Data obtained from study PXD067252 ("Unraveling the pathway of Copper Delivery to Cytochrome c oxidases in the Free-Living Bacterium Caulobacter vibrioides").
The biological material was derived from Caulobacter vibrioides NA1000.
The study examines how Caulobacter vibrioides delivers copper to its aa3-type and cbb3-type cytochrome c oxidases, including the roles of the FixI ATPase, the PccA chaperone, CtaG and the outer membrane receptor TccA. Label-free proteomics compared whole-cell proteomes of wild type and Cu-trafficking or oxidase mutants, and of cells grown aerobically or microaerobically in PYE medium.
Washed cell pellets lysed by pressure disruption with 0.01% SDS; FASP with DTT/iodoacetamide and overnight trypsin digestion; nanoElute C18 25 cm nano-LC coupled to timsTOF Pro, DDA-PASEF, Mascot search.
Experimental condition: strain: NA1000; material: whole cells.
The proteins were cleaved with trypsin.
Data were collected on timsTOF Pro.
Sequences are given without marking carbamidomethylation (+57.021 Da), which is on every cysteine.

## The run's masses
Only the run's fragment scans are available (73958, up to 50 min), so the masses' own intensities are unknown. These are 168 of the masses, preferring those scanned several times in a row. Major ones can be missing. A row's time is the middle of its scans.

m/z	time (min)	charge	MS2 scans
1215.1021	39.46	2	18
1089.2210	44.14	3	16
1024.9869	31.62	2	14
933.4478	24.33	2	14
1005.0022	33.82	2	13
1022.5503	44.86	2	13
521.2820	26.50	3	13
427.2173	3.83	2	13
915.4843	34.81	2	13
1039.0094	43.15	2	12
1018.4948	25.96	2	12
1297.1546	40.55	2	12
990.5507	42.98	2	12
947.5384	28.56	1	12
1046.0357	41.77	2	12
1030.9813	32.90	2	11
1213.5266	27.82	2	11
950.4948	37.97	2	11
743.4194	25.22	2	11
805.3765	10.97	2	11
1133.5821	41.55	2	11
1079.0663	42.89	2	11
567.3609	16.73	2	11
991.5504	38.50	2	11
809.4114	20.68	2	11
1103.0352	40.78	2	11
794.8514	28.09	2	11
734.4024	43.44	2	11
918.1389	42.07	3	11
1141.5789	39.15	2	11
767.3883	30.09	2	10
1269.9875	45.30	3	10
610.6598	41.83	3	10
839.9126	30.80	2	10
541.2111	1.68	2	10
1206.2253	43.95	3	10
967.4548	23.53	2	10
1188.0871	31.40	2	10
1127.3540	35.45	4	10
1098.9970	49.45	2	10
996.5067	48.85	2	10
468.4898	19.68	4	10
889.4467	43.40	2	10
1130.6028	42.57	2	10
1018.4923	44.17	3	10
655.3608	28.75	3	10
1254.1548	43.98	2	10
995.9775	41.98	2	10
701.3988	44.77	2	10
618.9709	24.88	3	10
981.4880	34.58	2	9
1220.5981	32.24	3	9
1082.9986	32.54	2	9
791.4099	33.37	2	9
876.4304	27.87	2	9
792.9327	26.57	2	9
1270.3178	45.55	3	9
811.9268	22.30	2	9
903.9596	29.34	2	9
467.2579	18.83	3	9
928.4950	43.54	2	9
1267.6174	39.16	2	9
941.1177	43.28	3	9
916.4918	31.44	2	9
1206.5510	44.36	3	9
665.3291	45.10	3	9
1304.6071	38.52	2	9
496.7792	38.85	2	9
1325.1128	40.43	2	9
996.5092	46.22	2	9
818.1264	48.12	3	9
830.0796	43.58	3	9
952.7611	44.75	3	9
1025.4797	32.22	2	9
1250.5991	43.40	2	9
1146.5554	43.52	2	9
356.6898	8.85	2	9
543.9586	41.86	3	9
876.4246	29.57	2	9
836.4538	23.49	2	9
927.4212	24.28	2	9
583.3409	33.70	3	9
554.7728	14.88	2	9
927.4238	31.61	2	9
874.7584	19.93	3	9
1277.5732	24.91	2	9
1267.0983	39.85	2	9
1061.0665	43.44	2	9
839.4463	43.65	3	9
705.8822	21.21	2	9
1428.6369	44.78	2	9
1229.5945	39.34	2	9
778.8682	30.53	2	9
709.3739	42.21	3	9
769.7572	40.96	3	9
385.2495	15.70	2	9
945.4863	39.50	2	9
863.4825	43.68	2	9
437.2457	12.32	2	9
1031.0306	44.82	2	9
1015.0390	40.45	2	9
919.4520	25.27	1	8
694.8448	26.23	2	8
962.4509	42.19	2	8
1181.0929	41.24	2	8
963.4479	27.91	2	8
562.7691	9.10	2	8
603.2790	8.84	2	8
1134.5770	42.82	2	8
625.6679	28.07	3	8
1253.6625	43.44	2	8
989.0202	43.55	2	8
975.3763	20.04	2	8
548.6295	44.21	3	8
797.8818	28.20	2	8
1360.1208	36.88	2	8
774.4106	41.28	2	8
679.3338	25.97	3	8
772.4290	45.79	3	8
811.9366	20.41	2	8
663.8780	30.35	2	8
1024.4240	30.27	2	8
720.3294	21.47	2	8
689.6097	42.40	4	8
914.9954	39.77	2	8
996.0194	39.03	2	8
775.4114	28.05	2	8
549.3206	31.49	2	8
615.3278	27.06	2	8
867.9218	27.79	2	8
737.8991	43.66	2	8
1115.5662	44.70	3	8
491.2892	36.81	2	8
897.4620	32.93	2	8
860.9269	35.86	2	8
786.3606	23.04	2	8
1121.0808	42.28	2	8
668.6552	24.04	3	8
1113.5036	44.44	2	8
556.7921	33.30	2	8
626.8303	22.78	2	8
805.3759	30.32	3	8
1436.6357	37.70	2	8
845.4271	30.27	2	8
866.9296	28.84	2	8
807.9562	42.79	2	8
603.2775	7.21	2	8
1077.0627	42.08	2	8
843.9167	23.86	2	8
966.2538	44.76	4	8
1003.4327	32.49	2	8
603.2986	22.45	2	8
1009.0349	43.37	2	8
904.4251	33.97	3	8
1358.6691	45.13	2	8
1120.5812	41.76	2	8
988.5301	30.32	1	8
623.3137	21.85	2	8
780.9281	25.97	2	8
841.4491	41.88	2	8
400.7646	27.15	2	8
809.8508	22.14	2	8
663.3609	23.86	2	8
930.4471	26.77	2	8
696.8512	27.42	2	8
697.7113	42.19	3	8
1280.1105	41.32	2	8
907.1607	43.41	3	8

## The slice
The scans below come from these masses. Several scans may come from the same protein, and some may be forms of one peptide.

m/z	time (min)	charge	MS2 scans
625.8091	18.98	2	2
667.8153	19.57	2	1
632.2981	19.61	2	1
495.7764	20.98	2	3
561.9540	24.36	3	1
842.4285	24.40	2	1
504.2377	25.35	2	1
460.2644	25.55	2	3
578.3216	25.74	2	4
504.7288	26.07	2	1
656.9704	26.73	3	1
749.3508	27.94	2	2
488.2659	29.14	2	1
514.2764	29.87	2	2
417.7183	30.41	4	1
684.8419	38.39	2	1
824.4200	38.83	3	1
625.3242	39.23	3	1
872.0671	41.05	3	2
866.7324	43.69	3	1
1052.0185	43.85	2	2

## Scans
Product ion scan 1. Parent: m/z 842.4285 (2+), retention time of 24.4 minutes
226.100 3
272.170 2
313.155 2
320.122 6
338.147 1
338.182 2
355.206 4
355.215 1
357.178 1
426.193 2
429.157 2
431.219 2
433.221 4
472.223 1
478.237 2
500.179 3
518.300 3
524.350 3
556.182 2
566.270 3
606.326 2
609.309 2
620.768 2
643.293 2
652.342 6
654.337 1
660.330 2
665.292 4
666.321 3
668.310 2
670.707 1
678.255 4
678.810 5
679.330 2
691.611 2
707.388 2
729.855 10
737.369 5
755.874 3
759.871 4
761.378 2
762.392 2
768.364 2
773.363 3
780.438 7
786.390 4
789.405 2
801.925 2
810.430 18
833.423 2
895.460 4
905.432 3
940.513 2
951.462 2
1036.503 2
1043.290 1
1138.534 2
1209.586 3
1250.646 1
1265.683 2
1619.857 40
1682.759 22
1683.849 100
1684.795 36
Suggested sequence: LLTM[Oxidation]AGWDKPAEHAK
ID confidence: 0.90
Protein: Zinc metalloprotease (CCNA_03619, A0A0H3CCN8)
Explained peaks: 338.182 -> y3-NH3 | 355.206 -> y3 | 652.342 -> y6 | 678.810 -> y12++ | 780.438 -> y7 | 789.405 -> b7 | 810.430 -> precursor-CH4SO++ | 833.423 -> precursor-H2O++ | 895.460 -> y8 | 1209.586 -> y11 | 1683.849 -> precursor

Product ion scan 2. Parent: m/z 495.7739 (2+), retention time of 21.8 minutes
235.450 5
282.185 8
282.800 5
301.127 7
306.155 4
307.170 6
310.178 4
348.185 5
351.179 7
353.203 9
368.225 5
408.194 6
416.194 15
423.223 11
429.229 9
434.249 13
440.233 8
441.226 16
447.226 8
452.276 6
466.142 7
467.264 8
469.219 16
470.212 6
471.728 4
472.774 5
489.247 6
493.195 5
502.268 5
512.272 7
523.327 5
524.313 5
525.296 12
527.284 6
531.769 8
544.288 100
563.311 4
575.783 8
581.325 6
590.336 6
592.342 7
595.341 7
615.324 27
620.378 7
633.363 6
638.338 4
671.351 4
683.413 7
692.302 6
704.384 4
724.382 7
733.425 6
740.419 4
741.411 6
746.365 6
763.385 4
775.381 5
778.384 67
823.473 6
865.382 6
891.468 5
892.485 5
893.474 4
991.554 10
Suggested sequence: VLYAPHYK
ID confidence: 0.99
Protein: ADP-heptose:LPS heptosyltransferase (CCNA_03416, A0A0H3CD77)
Explained peaks: 306.155 -> int(APH) | 310.178 -> y2 | 447.226 -> y3 | 469.219 -> int(YAPH) | 544.288 -> y4 | 615.324 -> y5 | 778.384 -> y6 | 891.468 -> y7

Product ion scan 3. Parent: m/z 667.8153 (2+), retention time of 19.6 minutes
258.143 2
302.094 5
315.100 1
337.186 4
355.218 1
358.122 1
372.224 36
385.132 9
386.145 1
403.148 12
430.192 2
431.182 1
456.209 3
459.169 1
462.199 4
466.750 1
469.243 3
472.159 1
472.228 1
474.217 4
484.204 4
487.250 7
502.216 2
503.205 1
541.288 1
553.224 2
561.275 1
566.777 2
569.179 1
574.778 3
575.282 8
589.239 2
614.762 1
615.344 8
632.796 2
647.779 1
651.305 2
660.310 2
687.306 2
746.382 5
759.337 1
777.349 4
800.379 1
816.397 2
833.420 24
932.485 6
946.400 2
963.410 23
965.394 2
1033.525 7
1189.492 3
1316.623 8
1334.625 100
Suggested sequence: ADDTVSMKDPQK
ID confidence: 0.99
Protein: Ubiquinol-cytochrome c reductase iron-sulfur subunit (CCNA_00505, A0A0H3C5K1)
Explained peaks: 258.143 -> y2-NH3 | 302.094 -> b3 | 372.224 -> y3 | 385.132 -> b4-H2O | 403.148 -> b4 | 462.199 -> int(SMKD) | 466.750 -> y8++ | 469.243 -> y4-H2O | 474.217 -> a5 | 484.204 -> b5-H2O | 487.250 -> y4 | 502.216 -> b5 | 574.778 -> y10++ | 589.239 -> b6 | 615.344 -> y5 | 746.382 -> y6 | 816.397 -> y7-NH3 | 833.420 -> y7 | 932.485 -> y8 | 946.400 -> b9-NH3 | 963.410 -> b9 | 1033.525 -> y9 | 1334.625 -> precursor

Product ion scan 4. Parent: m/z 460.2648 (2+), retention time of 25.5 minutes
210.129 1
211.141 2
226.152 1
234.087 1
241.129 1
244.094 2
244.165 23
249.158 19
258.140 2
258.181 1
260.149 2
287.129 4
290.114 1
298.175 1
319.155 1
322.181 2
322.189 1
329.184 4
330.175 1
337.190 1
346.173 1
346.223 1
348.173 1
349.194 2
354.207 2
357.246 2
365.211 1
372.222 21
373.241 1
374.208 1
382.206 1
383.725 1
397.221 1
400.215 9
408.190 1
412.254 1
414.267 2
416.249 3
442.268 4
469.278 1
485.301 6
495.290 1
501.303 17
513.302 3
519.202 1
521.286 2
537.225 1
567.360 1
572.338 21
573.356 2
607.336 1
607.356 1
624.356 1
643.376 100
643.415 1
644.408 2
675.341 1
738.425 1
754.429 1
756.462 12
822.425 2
Suggested sequence: YIAASGLPK
ID confidence: 0.99
Protein: Zinc metalloprotease (CCNA_03619, A0A0H3CCN8)
Explained peaks: 226.152 -> y2-H2O | 244.165 -> y2 | 249.158 -> a2 | 322.189 -> y7++ | 357.246 -> y3 | 414.267 -> y4 | 501.303 -> y5 | 572.338 -> y6 | 643.376 -> y7 | 756.462 -> y8

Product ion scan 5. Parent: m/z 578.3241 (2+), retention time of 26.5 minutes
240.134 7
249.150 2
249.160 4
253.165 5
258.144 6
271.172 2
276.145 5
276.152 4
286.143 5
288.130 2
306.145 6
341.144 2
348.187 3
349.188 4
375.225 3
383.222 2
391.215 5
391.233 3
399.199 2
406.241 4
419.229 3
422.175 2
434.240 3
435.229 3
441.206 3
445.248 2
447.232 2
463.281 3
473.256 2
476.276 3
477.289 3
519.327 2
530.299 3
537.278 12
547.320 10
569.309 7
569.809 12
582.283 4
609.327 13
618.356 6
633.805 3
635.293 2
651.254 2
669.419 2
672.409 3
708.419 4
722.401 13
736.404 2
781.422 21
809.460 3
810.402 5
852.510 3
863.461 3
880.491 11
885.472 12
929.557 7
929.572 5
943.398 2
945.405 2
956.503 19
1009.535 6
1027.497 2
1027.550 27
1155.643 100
Suggested sequence: KAAYLAYVEK
ID confidence: 0.99
Protein: Zinc metalloprotease (CCNA_03619, A0A0H3CCN8)
Explained peaks: 253.165 -> b3-H2O | 258.144 -> y2-H2O | 271.172 -> b3 | 276.152 -> y2 | 306.145 -> int(AAY) | 375.225 -> y3 | 391.215 -> b7++ | 406.241 -> a4 | 419.229 -> int(AAYL) | 434.240 -> b4 | 519.327 -> a5 | 530.299 -> b5-NH3 | 547.320 -> b5 | 569.309 -> precursor-H2O++ | 569.809 -> precursor-NH3++ | 609.327 -> y5 | 618.356 -> b6 | 722.401 -> y6 | 781.422 -> b7 | 863.461 -> b8-NH3 | 880.491 -> b8 | 885.472 -> y7 | 956.503 -> y8 | 1009.535 -> b9 | 1027.550 -> y9 | 1155.643 -> precursor

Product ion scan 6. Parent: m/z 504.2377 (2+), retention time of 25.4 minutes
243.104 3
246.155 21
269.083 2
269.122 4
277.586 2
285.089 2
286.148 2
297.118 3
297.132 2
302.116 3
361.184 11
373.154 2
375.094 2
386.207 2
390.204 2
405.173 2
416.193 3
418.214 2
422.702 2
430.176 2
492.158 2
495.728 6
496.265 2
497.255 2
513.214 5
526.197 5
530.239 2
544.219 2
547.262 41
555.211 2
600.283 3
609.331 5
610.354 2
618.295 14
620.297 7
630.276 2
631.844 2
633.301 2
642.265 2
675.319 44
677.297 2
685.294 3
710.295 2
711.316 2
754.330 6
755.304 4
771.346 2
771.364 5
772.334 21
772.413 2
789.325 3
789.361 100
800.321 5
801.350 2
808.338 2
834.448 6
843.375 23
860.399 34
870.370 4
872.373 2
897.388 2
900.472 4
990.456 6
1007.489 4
Suggested sequence: FANGAWDAR
ID confidence: 0.99
Protein: Zinc metalloprotease (CCNA_03619, A0A0H3CCN8)
Explained peaks: 246.155 -> y2 | 361.184 -> y3 | 373.154 -> b4-NH3 | 495.728 -> precursor-NH3++ | 530.239 -> y4-NH3 | 547.262 -> y4 | 600.283 -> y5-H2O | 618.295 -> y5 | 675.319 -> y6 | 771.346 -> y7-H2O | 772.334 -> y7-NH3 | 789.361 -> y7 | 843.375 -> y8-NH3 | 860.399 -> y8

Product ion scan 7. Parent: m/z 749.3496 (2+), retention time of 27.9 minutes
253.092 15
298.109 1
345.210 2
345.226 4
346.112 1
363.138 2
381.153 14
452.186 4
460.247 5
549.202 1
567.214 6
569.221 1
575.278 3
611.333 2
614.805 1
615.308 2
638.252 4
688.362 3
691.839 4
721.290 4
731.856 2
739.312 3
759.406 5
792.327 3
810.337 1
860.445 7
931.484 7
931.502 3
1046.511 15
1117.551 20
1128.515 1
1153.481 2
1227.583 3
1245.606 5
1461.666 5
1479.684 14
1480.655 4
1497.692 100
Suggested sequence: DHQADATALDDLGR
ID confidence: 0.99
Protein: Na(+)/H(+) antiporter NhaA (nhaA, Q9AAZ2)
Explained peaks: 253.092 -> b2 | 345.226 -> y3 | 363.138 -> b3-H2O | 381.153 -> b3 | 452.186 -> b4 | 460.247 -> y4 | 549.202 -> b5-H2O | 567.214 -> b5 | 575.278 -> y5 | 638.252 -> b6 | 688.362 -> y6 | 691.839 -> y13++ | 721.290 -> b7-H2O | 739.312 -> b7 | 759.406 -> y7 | 792.327 -> b8-H2O | 810.337 -> b8 | 860.445 -> y8 | 931.484 -> y9 | 1046.511 -> y10 | 1117.551 -> y11 | 1153.481 -> b11 | 1227.583 -> y12-H2O | 1245.606 -> y12 | 1497.692 -> precursor

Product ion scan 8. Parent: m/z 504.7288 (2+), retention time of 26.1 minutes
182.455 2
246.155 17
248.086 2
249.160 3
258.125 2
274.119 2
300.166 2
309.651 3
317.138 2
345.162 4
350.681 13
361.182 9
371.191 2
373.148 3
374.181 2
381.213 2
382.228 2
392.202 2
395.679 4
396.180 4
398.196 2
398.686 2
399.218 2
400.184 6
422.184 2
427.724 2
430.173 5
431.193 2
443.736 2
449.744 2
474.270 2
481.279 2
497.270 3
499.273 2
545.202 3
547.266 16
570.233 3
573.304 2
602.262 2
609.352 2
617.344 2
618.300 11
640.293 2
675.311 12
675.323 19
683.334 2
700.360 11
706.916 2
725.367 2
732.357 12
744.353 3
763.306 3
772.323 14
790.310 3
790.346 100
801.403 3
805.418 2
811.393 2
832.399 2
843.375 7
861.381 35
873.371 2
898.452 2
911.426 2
Against scan 6, this peptide measures about 0.98 Da heavier. Shared peaks include scan 6's y2, y3, y4, y5 and y6. Moved by the same mass: scan 6's y7 to 790.346, y8 to 861.381.
Suggested sequence: FAN[Deamidated]GAWDAR
ID confidence: 0.99
Protein: Zinc metalloprotease (CCNA_03619, A0A0H3CCN8)
Explained peaks: 246.155 -> y2 | 258.125 -> int(AW) | 309.651 -> y5++ | 361.182 -> y3 | 373.148 -> b4-H2O | 395.679 -> y7++ | 422.184 -> y8-H2O++ | 430.173 -> int(N[Deamidated]GAW) | 431.193 -> y8++ | 547.266 -> y4 | 618.300 -> y5 | 675.323 -> y6 | 763.306 -> b7 | 772.323 -> y7-H2O | 790.346 -> y7 | 843.375 -> y8-H2O | 861.381 -> y8

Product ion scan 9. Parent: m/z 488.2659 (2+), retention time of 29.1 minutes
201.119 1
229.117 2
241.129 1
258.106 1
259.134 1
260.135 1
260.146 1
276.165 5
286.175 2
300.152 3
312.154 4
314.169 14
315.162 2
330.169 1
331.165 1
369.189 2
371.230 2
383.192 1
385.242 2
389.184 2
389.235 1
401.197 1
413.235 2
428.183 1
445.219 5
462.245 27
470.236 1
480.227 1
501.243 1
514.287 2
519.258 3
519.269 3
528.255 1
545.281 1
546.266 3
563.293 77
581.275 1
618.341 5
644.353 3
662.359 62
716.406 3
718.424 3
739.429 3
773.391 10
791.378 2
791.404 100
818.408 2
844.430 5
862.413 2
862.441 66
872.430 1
Suggested sequence: LAEVTWTR
ID confidence: 0.99
Protein: Zinc metalloprotease (CCNA_03619, A0A0H3CCN8)
Explained peaks: 229.117 -> int(EV) | 276.165 -> y2 | 286.175 -> a3 | 300.152 -> int(AEV) | 314.169 -> b3 | 385.242 -> a4 | 389.184 -> int(TWT) | 413.235 -> b4 | 445.219 -> y3-NH3 | 462.245 -> y3 | 514.287 -> b5 | 545.281 -> y4-H2O | 546.266 -> y4-NH3 | 563.293 -> y4 | 644.353 -> y5-H2O | 662.359 -> y5 | 773.391 -> y6-H2O | 791.404 -> y6 | 844.430 -> y7-H2O | 862.441 -> y7

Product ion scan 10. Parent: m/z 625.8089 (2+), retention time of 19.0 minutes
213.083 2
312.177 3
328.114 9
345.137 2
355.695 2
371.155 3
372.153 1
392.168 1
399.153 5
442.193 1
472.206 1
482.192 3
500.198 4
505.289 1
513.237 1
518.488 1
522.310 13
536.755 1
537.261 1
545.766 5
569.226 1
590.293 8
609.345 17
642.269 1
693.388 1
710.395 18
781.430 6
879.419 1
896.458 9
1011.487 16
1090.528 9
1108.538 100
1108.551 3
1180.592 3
Suggested sequence: AAPDDATSPLHR
ID confidence: 0.99
Protein: Na(+)/H(+) antiporter NhaA (nhaA, Q9AAZ2)
Explained peaks: 312.177 -> y2 | 328.114 -> int(PDD) | 355.695 -> y6++ | 399.153 -> int(APDD) | 500.198 -> int(PDDAT) | 505.289 -> y4-NH3 | 522.310 -> y4 | 545.766 -> y10-H2O++ | 590.293 -> y11++ | 609.345 -> y5 | 642.269 -> b7 | 710.395 -> y6 | 781.430 -> y7 | 879.419 -> y8-NH3 | 896.458 -> y8 | 1011.487 -> y9 | 1090.528 -> y10-H2O | 1108.538 -> y10

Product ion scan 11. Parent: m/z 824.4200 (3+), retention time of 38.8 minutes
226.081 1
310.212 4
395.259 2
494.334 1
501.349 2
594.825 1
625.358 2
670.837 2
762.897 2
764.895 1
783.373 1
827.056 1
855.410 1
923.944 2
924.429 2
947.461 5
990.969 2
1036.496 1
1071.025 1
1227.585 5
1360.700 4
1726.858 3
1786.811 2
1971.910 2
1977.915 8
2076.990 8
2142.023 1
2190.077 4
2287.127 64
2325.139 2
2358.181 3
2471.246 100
Suggested sequence: LAPLVMHFSDGDKLSDEDVAALK
ID confidence: 0.99
Protein: Beta-lactamase repressor (CCNA_03622, A0A0H3CFG0)
Explained peaks: 310.212 -> int(PLV) | 395.259 -> b4 | 494.334 -> b5 | 501.349 -> y5 | 594.825 -> y11++ | 762.897 -> b14++ | 855.410 -> y16++ | 923.944 -> y17++ | 947.461 -> y9 | 1071.025 -> b20++ | 1360.700 -> y13 | 1726.858 -> b16 | 1977.915 -> y18 | 2076.990 -> y19 | 2190.077 -> y20 | 2287.127 -> y21 | 2325.139 -> b22 | 2358.181 -> y22 | 2471.246 -> precursor

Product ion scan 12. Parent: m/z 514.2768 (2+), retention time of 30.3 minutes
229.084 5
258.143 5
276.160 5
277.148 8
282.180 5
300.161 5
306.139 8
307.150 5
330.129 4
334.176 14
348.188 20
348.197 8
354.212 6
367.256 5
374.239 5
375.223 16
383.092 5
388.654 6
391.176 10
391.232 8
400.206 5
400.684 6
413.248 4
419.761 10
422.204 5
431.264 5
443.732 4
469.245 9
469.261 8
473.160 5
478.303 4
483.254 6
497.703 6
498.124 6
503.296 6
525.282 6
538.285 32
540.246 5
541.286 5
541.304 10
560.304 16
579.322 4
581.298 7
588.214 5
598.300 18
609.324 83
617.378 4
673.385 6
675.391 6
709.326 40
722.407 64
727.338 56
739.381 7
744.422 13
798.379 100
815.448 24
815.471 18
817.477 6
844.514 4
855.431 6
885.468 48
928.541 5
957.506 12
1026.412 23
Relative to scan 5, this peptide measures about 128.09 Da lighter. The peaks in common include that scan's y3, y5, y6 and y7. Shifted by that mass: scan 5's b4 to 306.139 (b3 here).
Suggested sequence: AAYLAYVEK
ID confidence: 0.99
Protein: Zinc metalloprotease (CCNA_03619, A0A0H3CCN8)
Explained peaks: 258.143 -> y2-H2O | 306.139 -> b3 | 334.176 -> int(AYV) | 348.188 -> int(AYL) | 375.223 -> y3 | 538.285 -> y4 | 609.324 -> y5 | 722.407 -> y6 | 885.468 -> y7
Apparently also in the isolation window: VLAALEGVQK (2+, m/z 514.31): 374.239 -> y3 | 560.304 -> y5 | 673.385 -> y6 | 744.422 -> y7 | 928.541 -> y9

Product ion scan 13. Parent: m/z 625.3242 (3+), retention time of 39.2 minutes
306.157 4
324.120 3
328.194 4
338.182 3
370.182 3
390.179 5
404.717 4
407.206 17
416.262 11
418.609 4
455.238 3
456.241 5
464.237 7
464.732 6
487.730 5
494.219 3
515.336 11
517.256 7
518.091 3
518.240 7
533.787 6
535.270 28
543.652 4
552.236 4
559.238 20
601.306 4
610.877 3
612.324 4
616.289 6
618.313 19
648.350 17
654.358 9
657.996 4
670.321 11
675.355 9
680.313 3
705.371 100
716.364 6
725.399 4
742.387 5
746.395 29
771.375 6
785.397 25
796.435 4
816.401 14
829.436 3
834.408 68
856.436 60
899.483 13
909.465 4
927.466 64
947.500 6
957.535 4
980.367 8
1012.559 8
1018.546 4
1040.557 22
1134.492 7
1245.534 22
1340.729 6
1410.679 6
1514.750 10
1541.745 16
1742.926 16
Suggested sequence: MSVRPVDAALEGLQTMR
ID confidence: 0.99
Protein: Conserved transmembrane protein (CCNA_02678, A0A0H3CB75)
Explained peaks: 306.157 -> y2 | 390.179 -> y3-NH3 | 407.206 -> y3 | 455.238 -> b9-H2O++ | 456.241 -> b4-H2O | 464.237 -> b9++ | 517.256 -> y4-H2O | 518.240 -> y4-NH3 | 535.270 -> y4 | 648.350 -> y5 | 705.371 -> y6 | 785.397 -> b7 | 816.401 -> y7-H2O | 834.408 -> y7 | 856.436 -> b8 | 899.483 -> a9 | 909.465 -> b9-H2O | 927.466 -> b9 | 947.500 -> y8 | 1012.559 -> a10 | 1018.546 -> y9 | 1040.557 -> b10 | 1742.926 -> y16

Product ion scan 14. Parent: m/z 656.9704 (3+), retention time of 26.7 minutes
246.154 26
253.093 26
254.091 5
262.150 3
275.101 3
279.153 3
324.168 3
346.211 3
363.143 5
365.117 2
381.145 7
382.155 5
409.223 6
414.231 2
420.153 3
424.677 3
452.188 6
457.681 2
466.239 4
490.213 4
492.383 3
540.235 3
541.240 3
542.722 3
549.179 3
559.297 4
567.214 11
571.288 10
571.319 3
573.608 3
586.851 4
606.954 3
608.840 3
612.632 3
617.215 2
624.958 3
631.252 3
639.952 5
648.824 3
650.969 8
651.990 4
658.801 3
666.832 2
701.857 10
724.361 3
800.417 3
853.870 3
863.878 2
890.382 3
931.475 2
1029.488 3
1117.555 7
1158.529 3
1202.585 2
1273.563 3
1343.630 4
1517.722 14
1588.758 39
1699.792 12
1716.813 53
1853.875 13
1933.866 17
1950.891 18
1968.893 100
Against scan 7, this peptide measures about 471.20 Da heavier. Shared peaks include scan 7's b2, b3, b4 and b5. Shifted by that mass: scan 7's y10 to 1517.722 (y14 here), y11 to 1588.758 (y15 here), y12 to 1716.813 (y16 here).
Suggested sequence: DHQADATALDDLGREDAR
ID confidence: 0.90
Protein: Na(+)/H(+) antiporter NhaA (nhaA, Q9AAZ2)
Explained peaks: 246.154 -> y2 | 253.093 -> b2 | 275.101 -> b5-H2O++ | 363.143 -> b3-H2O | 381.145 -> b3 | 452.188 -> b4 | 466.239 -> y8++ | 567.214 -> b5 | 571.288 -> y10-H2O++ | 650.969 -> precursor-H2O+++ | 701.857 -> y13++ | 853.870 -> b16-NH3++ | 931.475 -> y8 | 1517.722 -> y14 | 1588.758 -> y15 | 1699.792 -> y16-NH3 | 1716.813 -> y16 | 1853.875 -> y17 | 1968.893 -> precursor

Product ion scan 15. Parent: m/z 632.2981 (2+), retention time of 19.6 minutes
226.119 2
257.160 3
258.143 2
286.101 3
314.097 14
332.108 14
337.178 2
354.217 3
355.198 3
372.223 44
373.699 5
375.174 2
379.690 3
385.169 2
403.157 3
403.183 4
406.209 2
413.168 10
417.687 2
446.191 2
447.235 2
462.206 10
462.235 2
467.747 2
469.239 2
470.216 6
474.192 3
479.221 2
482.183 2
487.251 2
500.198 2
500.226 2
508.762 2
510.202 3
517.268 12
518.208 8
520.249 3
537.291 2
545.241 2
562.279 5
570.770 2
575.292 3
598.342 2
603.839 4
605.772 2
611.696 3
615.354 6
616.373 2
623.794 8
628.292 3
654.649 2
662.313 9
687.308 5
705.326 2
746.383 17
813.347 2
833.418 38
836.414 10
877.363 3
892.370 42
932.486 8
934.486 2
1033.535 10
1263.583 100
Against scan 3, the neutral mass is about 71.03 Da lighter. The peaks in common include that scan's y3, y4, y6, y7, y8 and y9. Shifted by that mass: that scan's b4 to 332.108 (b3 here), b6 to 518.208 (b5 here), b9 to 892.370 (b8 here).
Suggested sequence: DDTVSMKDPQK
ID confidence: 0.99
Protein: Ubiquinol-cytochrome c reductase iron-sulfur subunit (CCNA_00505, A0A0H3C5K1)
Explained peaks: 226.119 -> int(PQ) | 257.160 -> y2-H2O | 258.143 -> y2-NH3 | 314.097 -> b3-H2O | 332.108 -> b3 | 355.198 -> y3-NH3 | 372.223 -> y3 | 373.699 -> y6++ | 403.183 -> int(DTVS) | 413.168 -> b4-H2O | 469.239 -> y4-H2O | 487.251 -> y4 | 500.198 -> b5-H2O | 508.762 -> y9-NH3++ | 517.268 -> y9++ | 518.208 -> b5 | 746.383 -> y6 | 833.418 -> y7 | 892.370 -> b8 | 932.486 -> y8 | 1033.535 -> y9 | 1263.583 -> precursor

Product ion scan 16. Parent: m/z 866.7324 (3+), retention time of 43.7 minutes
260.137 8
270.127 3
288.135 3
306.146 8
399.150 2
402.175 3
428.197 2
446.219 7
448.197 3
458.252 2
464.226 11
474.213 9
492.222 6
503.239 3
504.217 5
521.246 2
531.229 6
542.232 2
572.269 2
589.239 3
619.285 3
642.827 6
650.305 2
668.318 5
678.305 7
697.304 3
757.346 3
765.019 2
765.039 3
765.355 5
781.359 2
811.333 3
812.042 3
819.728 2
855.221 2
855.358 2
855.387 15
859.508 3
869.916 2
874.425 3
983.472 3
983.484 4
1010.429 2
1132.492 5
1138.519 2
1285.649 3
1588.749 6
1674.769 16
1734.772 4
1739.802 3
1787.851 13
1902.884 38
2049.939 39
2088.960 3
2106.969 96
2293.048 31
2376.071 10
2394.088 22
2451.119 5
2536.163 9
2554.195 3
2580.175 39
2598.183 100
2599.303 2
Suggested sequence: FGTWGFDLSGMDTTVKPGEDFYK
ID confidence: 0.99
Protein: Zinc metalloprotease (CCNA_03619, A0A0H3CCN8)
Explained peaks: 288.135 -> b3-H2O | 306.146 -> b3 | 399.150 -> int(PGED) | 402.175 -> int(GTWG) | 428.197 -> y7++ | 464.226 -> a4 | 474.213 -> b4-H2O | 492.222 -> b4 | 531.229 -> b5-H2O | 572.269 -> y4 | 642.827 -> y11++ | 678.305 -> b6-H2O | 757.346 -> y13-NH3++ | 765.019 -> y20+++ | 765.355 -> y20+++ iso1 | 811.333 -> b7 | 855.387 -> y7 | 983.484 -> y8 | 1138.519 -> y20-NH3++ | 1674.769 -> y15 | 1787.851 -> y16 | 1902.884 -> y17 | 2049.939 -> y18 | 2088.960 -> y19-H2O | 2106.969 -> y19 | 2293.048 -> y20 | 2376.071 -> y21-H2O | 2394.088 -> y21 | 2451.119 -> y22 | 2598.183 -> precursor

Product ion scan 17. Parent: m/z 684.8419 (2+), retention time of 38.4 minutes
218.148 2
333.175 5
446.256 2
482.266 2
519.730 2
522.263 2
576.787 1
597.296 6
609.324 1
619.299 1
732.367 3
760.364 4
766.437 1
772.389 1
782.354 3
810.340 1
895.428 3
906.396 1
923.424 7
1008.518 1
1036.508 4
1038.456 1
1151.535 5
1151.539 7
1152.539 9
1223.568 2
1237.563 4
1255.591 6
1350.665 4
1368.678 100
Suggested sequence: LPDRDYYLDAK
ID confidence: 0.99
Protein: Zinc metalloprotease (CCNA_03619, A0A0H3CCN8)
Explained peaks: 218.148 -> y2 | 333.175 -> y3 | 446.256 -> y4 | 482.266 -> b4 | 522.263 -> y8++ | 597.296 -> b5 | 609.324 -> y5 | 619.299 -> y10-H2O++ | 732.367 -> a6 | 760.364 -> b6 | 772.389 -> y6 | 810.340 -> int(PDRDYY) | 895.428 -> a7 | 906.396 -> b7-NH3 | 923.424 -> b7 | 1008.518 -> a8 | 1036.508 -> b8 | 1151.535 -> b9 | 1237.563 -> y10-H2O | 1255.591 -> y10 | 1368.678 -> precursor

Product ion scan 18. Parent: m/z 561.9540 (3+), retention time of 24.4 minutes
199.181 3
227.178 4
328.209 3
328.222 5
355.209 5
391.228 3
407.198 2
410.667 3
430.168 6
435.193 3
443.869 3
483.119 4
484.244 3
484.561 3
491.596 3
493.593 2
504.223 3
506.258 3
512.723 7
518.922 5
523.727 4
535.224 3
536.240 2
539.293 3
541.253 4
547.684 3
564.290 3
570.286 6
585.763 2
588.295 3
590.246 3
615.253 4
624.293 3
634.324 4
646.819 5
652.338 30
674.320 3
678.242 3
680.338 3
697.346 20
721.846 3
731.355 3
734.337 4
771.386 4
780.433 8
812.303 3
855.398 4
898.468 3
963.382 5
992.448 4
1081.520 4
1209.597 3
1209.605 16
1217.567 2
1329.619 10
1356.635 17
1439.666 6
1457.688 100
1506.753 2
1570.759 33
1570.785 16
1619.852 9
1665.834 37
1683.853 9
The same neutral mass as scan 1, at another charge and at about the same time. The peaks in common include that scan's y3, y6, y7 and y11.
Suggested sequence: LLTM[Oxidation]AGWDKPAEHAK
ID confidence: 0.99
Protein: Zinc metalloprotease (CCNA_03619, A0A0H3CCN8)
Explained peaks: 199.181 -> a2 | 227.178 -> b2 | 328.222 -> b3 | 355.209 -> y3 | 430.168 -> int(AGWD) | 484.244 -> y4 | 634.324 -> y6-H2O | 652.338 -> y6 | 771.386 -> b7-H2O | 780.433 -> y7 | 1209.597 -> y11 | 1356.635 -> y12 | 1439.666 -> y13-H2O | 1457.688 -> y13 | 1570.759 -> y14 | 1683.853 -> precursor

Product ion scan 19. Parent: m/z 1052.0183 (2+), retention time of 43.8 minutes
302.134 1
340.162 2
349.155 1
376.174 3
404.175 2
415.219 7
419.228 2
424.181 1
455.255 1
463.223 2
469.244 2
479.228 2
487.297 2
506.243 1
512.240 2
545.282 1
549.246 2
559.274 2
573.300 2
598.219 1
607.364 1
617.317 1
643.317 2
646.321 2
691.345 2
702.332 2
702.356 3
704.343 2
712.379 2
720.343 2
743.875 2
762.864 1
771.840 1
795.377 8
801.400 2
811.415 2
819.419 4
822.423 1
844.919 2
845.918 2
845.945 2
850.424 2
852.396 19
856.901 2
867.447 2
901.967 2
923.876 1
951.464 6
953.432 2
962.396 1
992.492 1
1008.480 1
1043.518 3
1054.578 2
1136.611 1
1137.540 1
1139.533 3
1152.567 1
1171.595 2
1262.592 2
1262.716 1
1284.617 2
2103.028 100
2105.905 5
Suggested sequence: VSDLFGTVFWVGGPHEAER
ID confidence: 0.90
Protein: ADP-heptose:LPS heptosyltransferase (CCNA_03416, A0A0H3CD77)
Explained peaks: 302.134 -> b3 | 415.219 -> b4 | 419.228 -> int(LFGT) | 702.356 -> b7-H2O | 720.343 -> b7 | 762.864 -> y14-NH3++ | 795.377 -> y7 | 801.400 -> b8-H2O | 819.419 -> b8 | 844.919 -> y15++ | 852.396 -> y8 | 951.464 -> y9 | 1043.518 -> precursor-NH3++ | 1137.540 -> y10 | 1152.567 -> b10 | 1284.617 -> y11 | 2103.028 -> precursor

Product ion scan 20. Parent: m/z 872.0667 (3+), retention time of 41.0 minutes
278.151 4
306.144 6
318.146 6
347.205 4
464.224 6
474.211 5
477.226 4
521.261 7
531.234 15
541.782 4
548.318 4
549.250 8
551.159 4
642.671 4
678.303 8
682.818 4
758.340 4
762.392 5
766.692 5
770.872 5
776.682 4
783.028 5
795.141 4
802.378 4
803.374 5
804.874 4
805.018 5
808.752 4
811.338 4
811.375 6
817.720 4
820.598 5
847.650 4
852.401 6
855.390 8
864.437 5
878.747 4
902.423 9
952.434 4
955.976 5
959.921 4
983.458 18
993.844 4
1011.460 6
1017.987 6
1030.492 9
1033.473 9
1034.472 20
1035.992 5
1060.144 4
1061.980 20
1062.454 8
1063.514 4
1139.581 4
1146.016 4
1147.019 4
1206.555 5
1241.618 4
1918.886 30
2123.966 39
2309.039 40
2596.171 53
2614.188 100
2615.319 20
Relative to scan 16, this peptide measures about 16.00 Da heavier. Shared peaks include scan 16's b3, b7 and y7. Moved by the same mass: that scan's y17 to 1918.886, y20 to 2309.039.
Suggested sequence: FGTWGFDLSGM[Oxidation]DTTVKPGEDFYK
ID confidence: 0.90
Protein: Zinc metalloprotease (CCNA_03619, A0A0H3CCN8)
Explained peaks: 278.151 -> a3 | 306.144 -> b3 | 474.211 -> b4-H2O | 531.234 -> b5-H2O | 541.782 -> y9++ | 549.250 -> b5 | 678.303 -> b6-H2O | 758.340 -> y6 | 802.378 -> y14++ | 811.338 -> b7 | 855.390 -> y7 | 902.423 -> y16++ | 959.921 -> y17++ | 983.458 -> a9 | 1011.460 -> b9 | 1033.473 -> y18++ | 1061.980 -> y19++ | 1146.016 -> y20-H2O++ | 1918.886 -> y17 | 2309.039 -> y20 | 2614.188 -> precursor

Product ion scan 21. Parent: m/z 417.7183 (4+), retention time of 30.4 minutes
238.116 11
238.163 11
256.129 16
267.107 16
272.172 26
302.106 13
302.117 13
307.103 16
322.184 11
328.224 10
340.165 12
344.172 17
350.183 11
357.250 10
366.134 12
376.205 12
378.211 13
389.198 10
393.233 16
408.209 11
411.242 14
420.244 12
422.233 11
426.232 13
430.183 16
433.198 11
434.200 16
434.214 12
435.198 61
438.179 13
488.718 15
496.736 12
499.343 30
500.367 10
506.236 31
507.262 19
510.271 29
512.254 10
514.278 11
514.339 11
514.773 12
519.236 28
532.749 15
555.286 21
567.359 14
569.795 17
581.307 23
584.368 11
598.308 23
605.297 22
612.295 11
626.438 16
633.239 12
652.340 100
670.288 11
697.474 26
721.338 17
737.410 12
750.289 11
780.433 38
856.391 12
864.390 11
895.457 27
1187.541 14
Compared with scan 18, this peptide measures about 16.00 Da lighter. Shared peaks include that scan's b3, y6 and y7.
Suggested sequence: LLTMAGWDKPAEHAK
ID confidence: 0.99
Protein: Zinc metalloprotease (CCNA_03619, A0A0H3CCN8)
Explained peaks: 328.224 -> b3 | 426.232 -> int(KPAE) | 435.198 -> int(PAEH) | 506.236 -> int(PAEHA) | 555.286 -> y5 | 569.795 -> y10++ | 605.297 -> y11++ | 652.340 -> y6 | 721.338 -> y13++ | 780.433 -> y7 | 895.457 -> y8

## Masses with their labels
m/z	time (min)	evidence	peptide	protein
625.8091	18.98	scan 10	AAPDDATSPLHR	nhaA
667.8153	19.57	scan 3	ADDTVSMKDPQK	Ubiquinol-cytochrome c reductase iron-sulfur subunit (A0A0H3C5K1)
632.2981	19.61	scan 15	DDTVSMKDPQK	Ubiquinol-cytochrome c reductase iron-sulfur subunit (A0A0H3C5K1)
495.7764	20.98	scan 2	VLYAPHYK	ADP-heptose:LPS heptosyltransferase (A0A0H3CD77)
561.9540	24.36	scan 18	LLTM[Oxidation]AGWDKPAEHAK	Zinc metalloprotease (A0A0H3CCN8)
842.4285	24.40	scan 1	LLTM[Oxidation]AGWDKPAEHAK	Zinc metalloprotease (A0A0H3CCN8)
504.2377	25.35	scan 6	FANGAWDAR	Zinc metalloprotease (A0A0H3CCN8)
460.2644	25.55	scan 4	YIAASGLPK	Zinc metalloprotease (A0A0H3CCN8)
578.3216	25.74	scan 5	KAAYLAYVEK	Zinc metalloprotease (A0A0H3CCN8)
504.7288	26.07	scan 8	FAN[Deamidated]GAWDAR	Zinc metalloprotease (A0A0H3CCN8)
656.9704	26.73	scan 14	DHQADATALDDLGREDAR	nhaA
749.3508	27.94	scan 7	DHQADATALDDLGR	nhaA
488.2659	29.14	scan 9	LAEVTWTR	Zinc metalloprotease (A0A0H3CCN8)
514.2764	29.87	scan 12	AAYLAYVEK	Zinc metalloprotease (A0A0H3CCN8)
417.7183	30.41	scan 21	LLTMAGWDKPAEHAK	Zinc metalloprotease (A0A0H3CCN8)
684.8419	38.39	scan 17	LPDRDYYLDAK	Zinc metalloprotease (A0A0H3CCN8)
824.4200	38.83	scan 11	LAPLVMHFSDGDKLSDEDVAALK	Beta-lactamase repressor (A0A0H3CFG0)
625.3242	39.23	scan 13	MSVRPVDAALEGLQTMR	Conserved transmembrane protein (A0A0H3CB75)
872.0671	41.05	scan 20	FGTWGFDLSGM[Oxidation]DTTVKPGEDFYK	Zinc metalloprotease (A0A0H3CCN8)
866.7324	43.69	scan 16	FGTWGFDLSGMDTTVKPGEDFYK	Zinc metalloprotease (A0A0H3CCN8)
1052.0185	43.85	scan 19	VSDLFGTVFWVGGPHEAER	ADP-heptose:LPS heptosyltransferase (A0A0H3CD77)

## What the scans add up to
- Scans 1, 4, 5, 6, 8, 9, 12, 16, 17, 18, 20 and 21: 8 peptides of Zinc metalloprotease (CCNA_03619, A0A0H3CCN8). These scans cover residues 60-91, 213-223, 228-252, 261-268 and 298-306 of its 706 residues.
- Scans 2 and 19: 2 peptides of ADP-heptose:LPS heptosyltransferase (CCNA_03416, A0A0H3CD77). These scans cover residues 64-71 and 213-231 of its 333 residues.
- Scans 3 and 15: 2 peptides of Ubiquinol-cytochrome c reductase iron-sulfur subunit (CCNA_00505, A0A0H3C5K1). These scans cover residues 96-107 of its 183 residues.
- Scans 7, 10 and 14: 3 peptides of Na(+)/H(+) antiporter NhaA (nhaA, Q9AAZ2). These scans cover residues 242-253 and 396-413 of its 413 residues.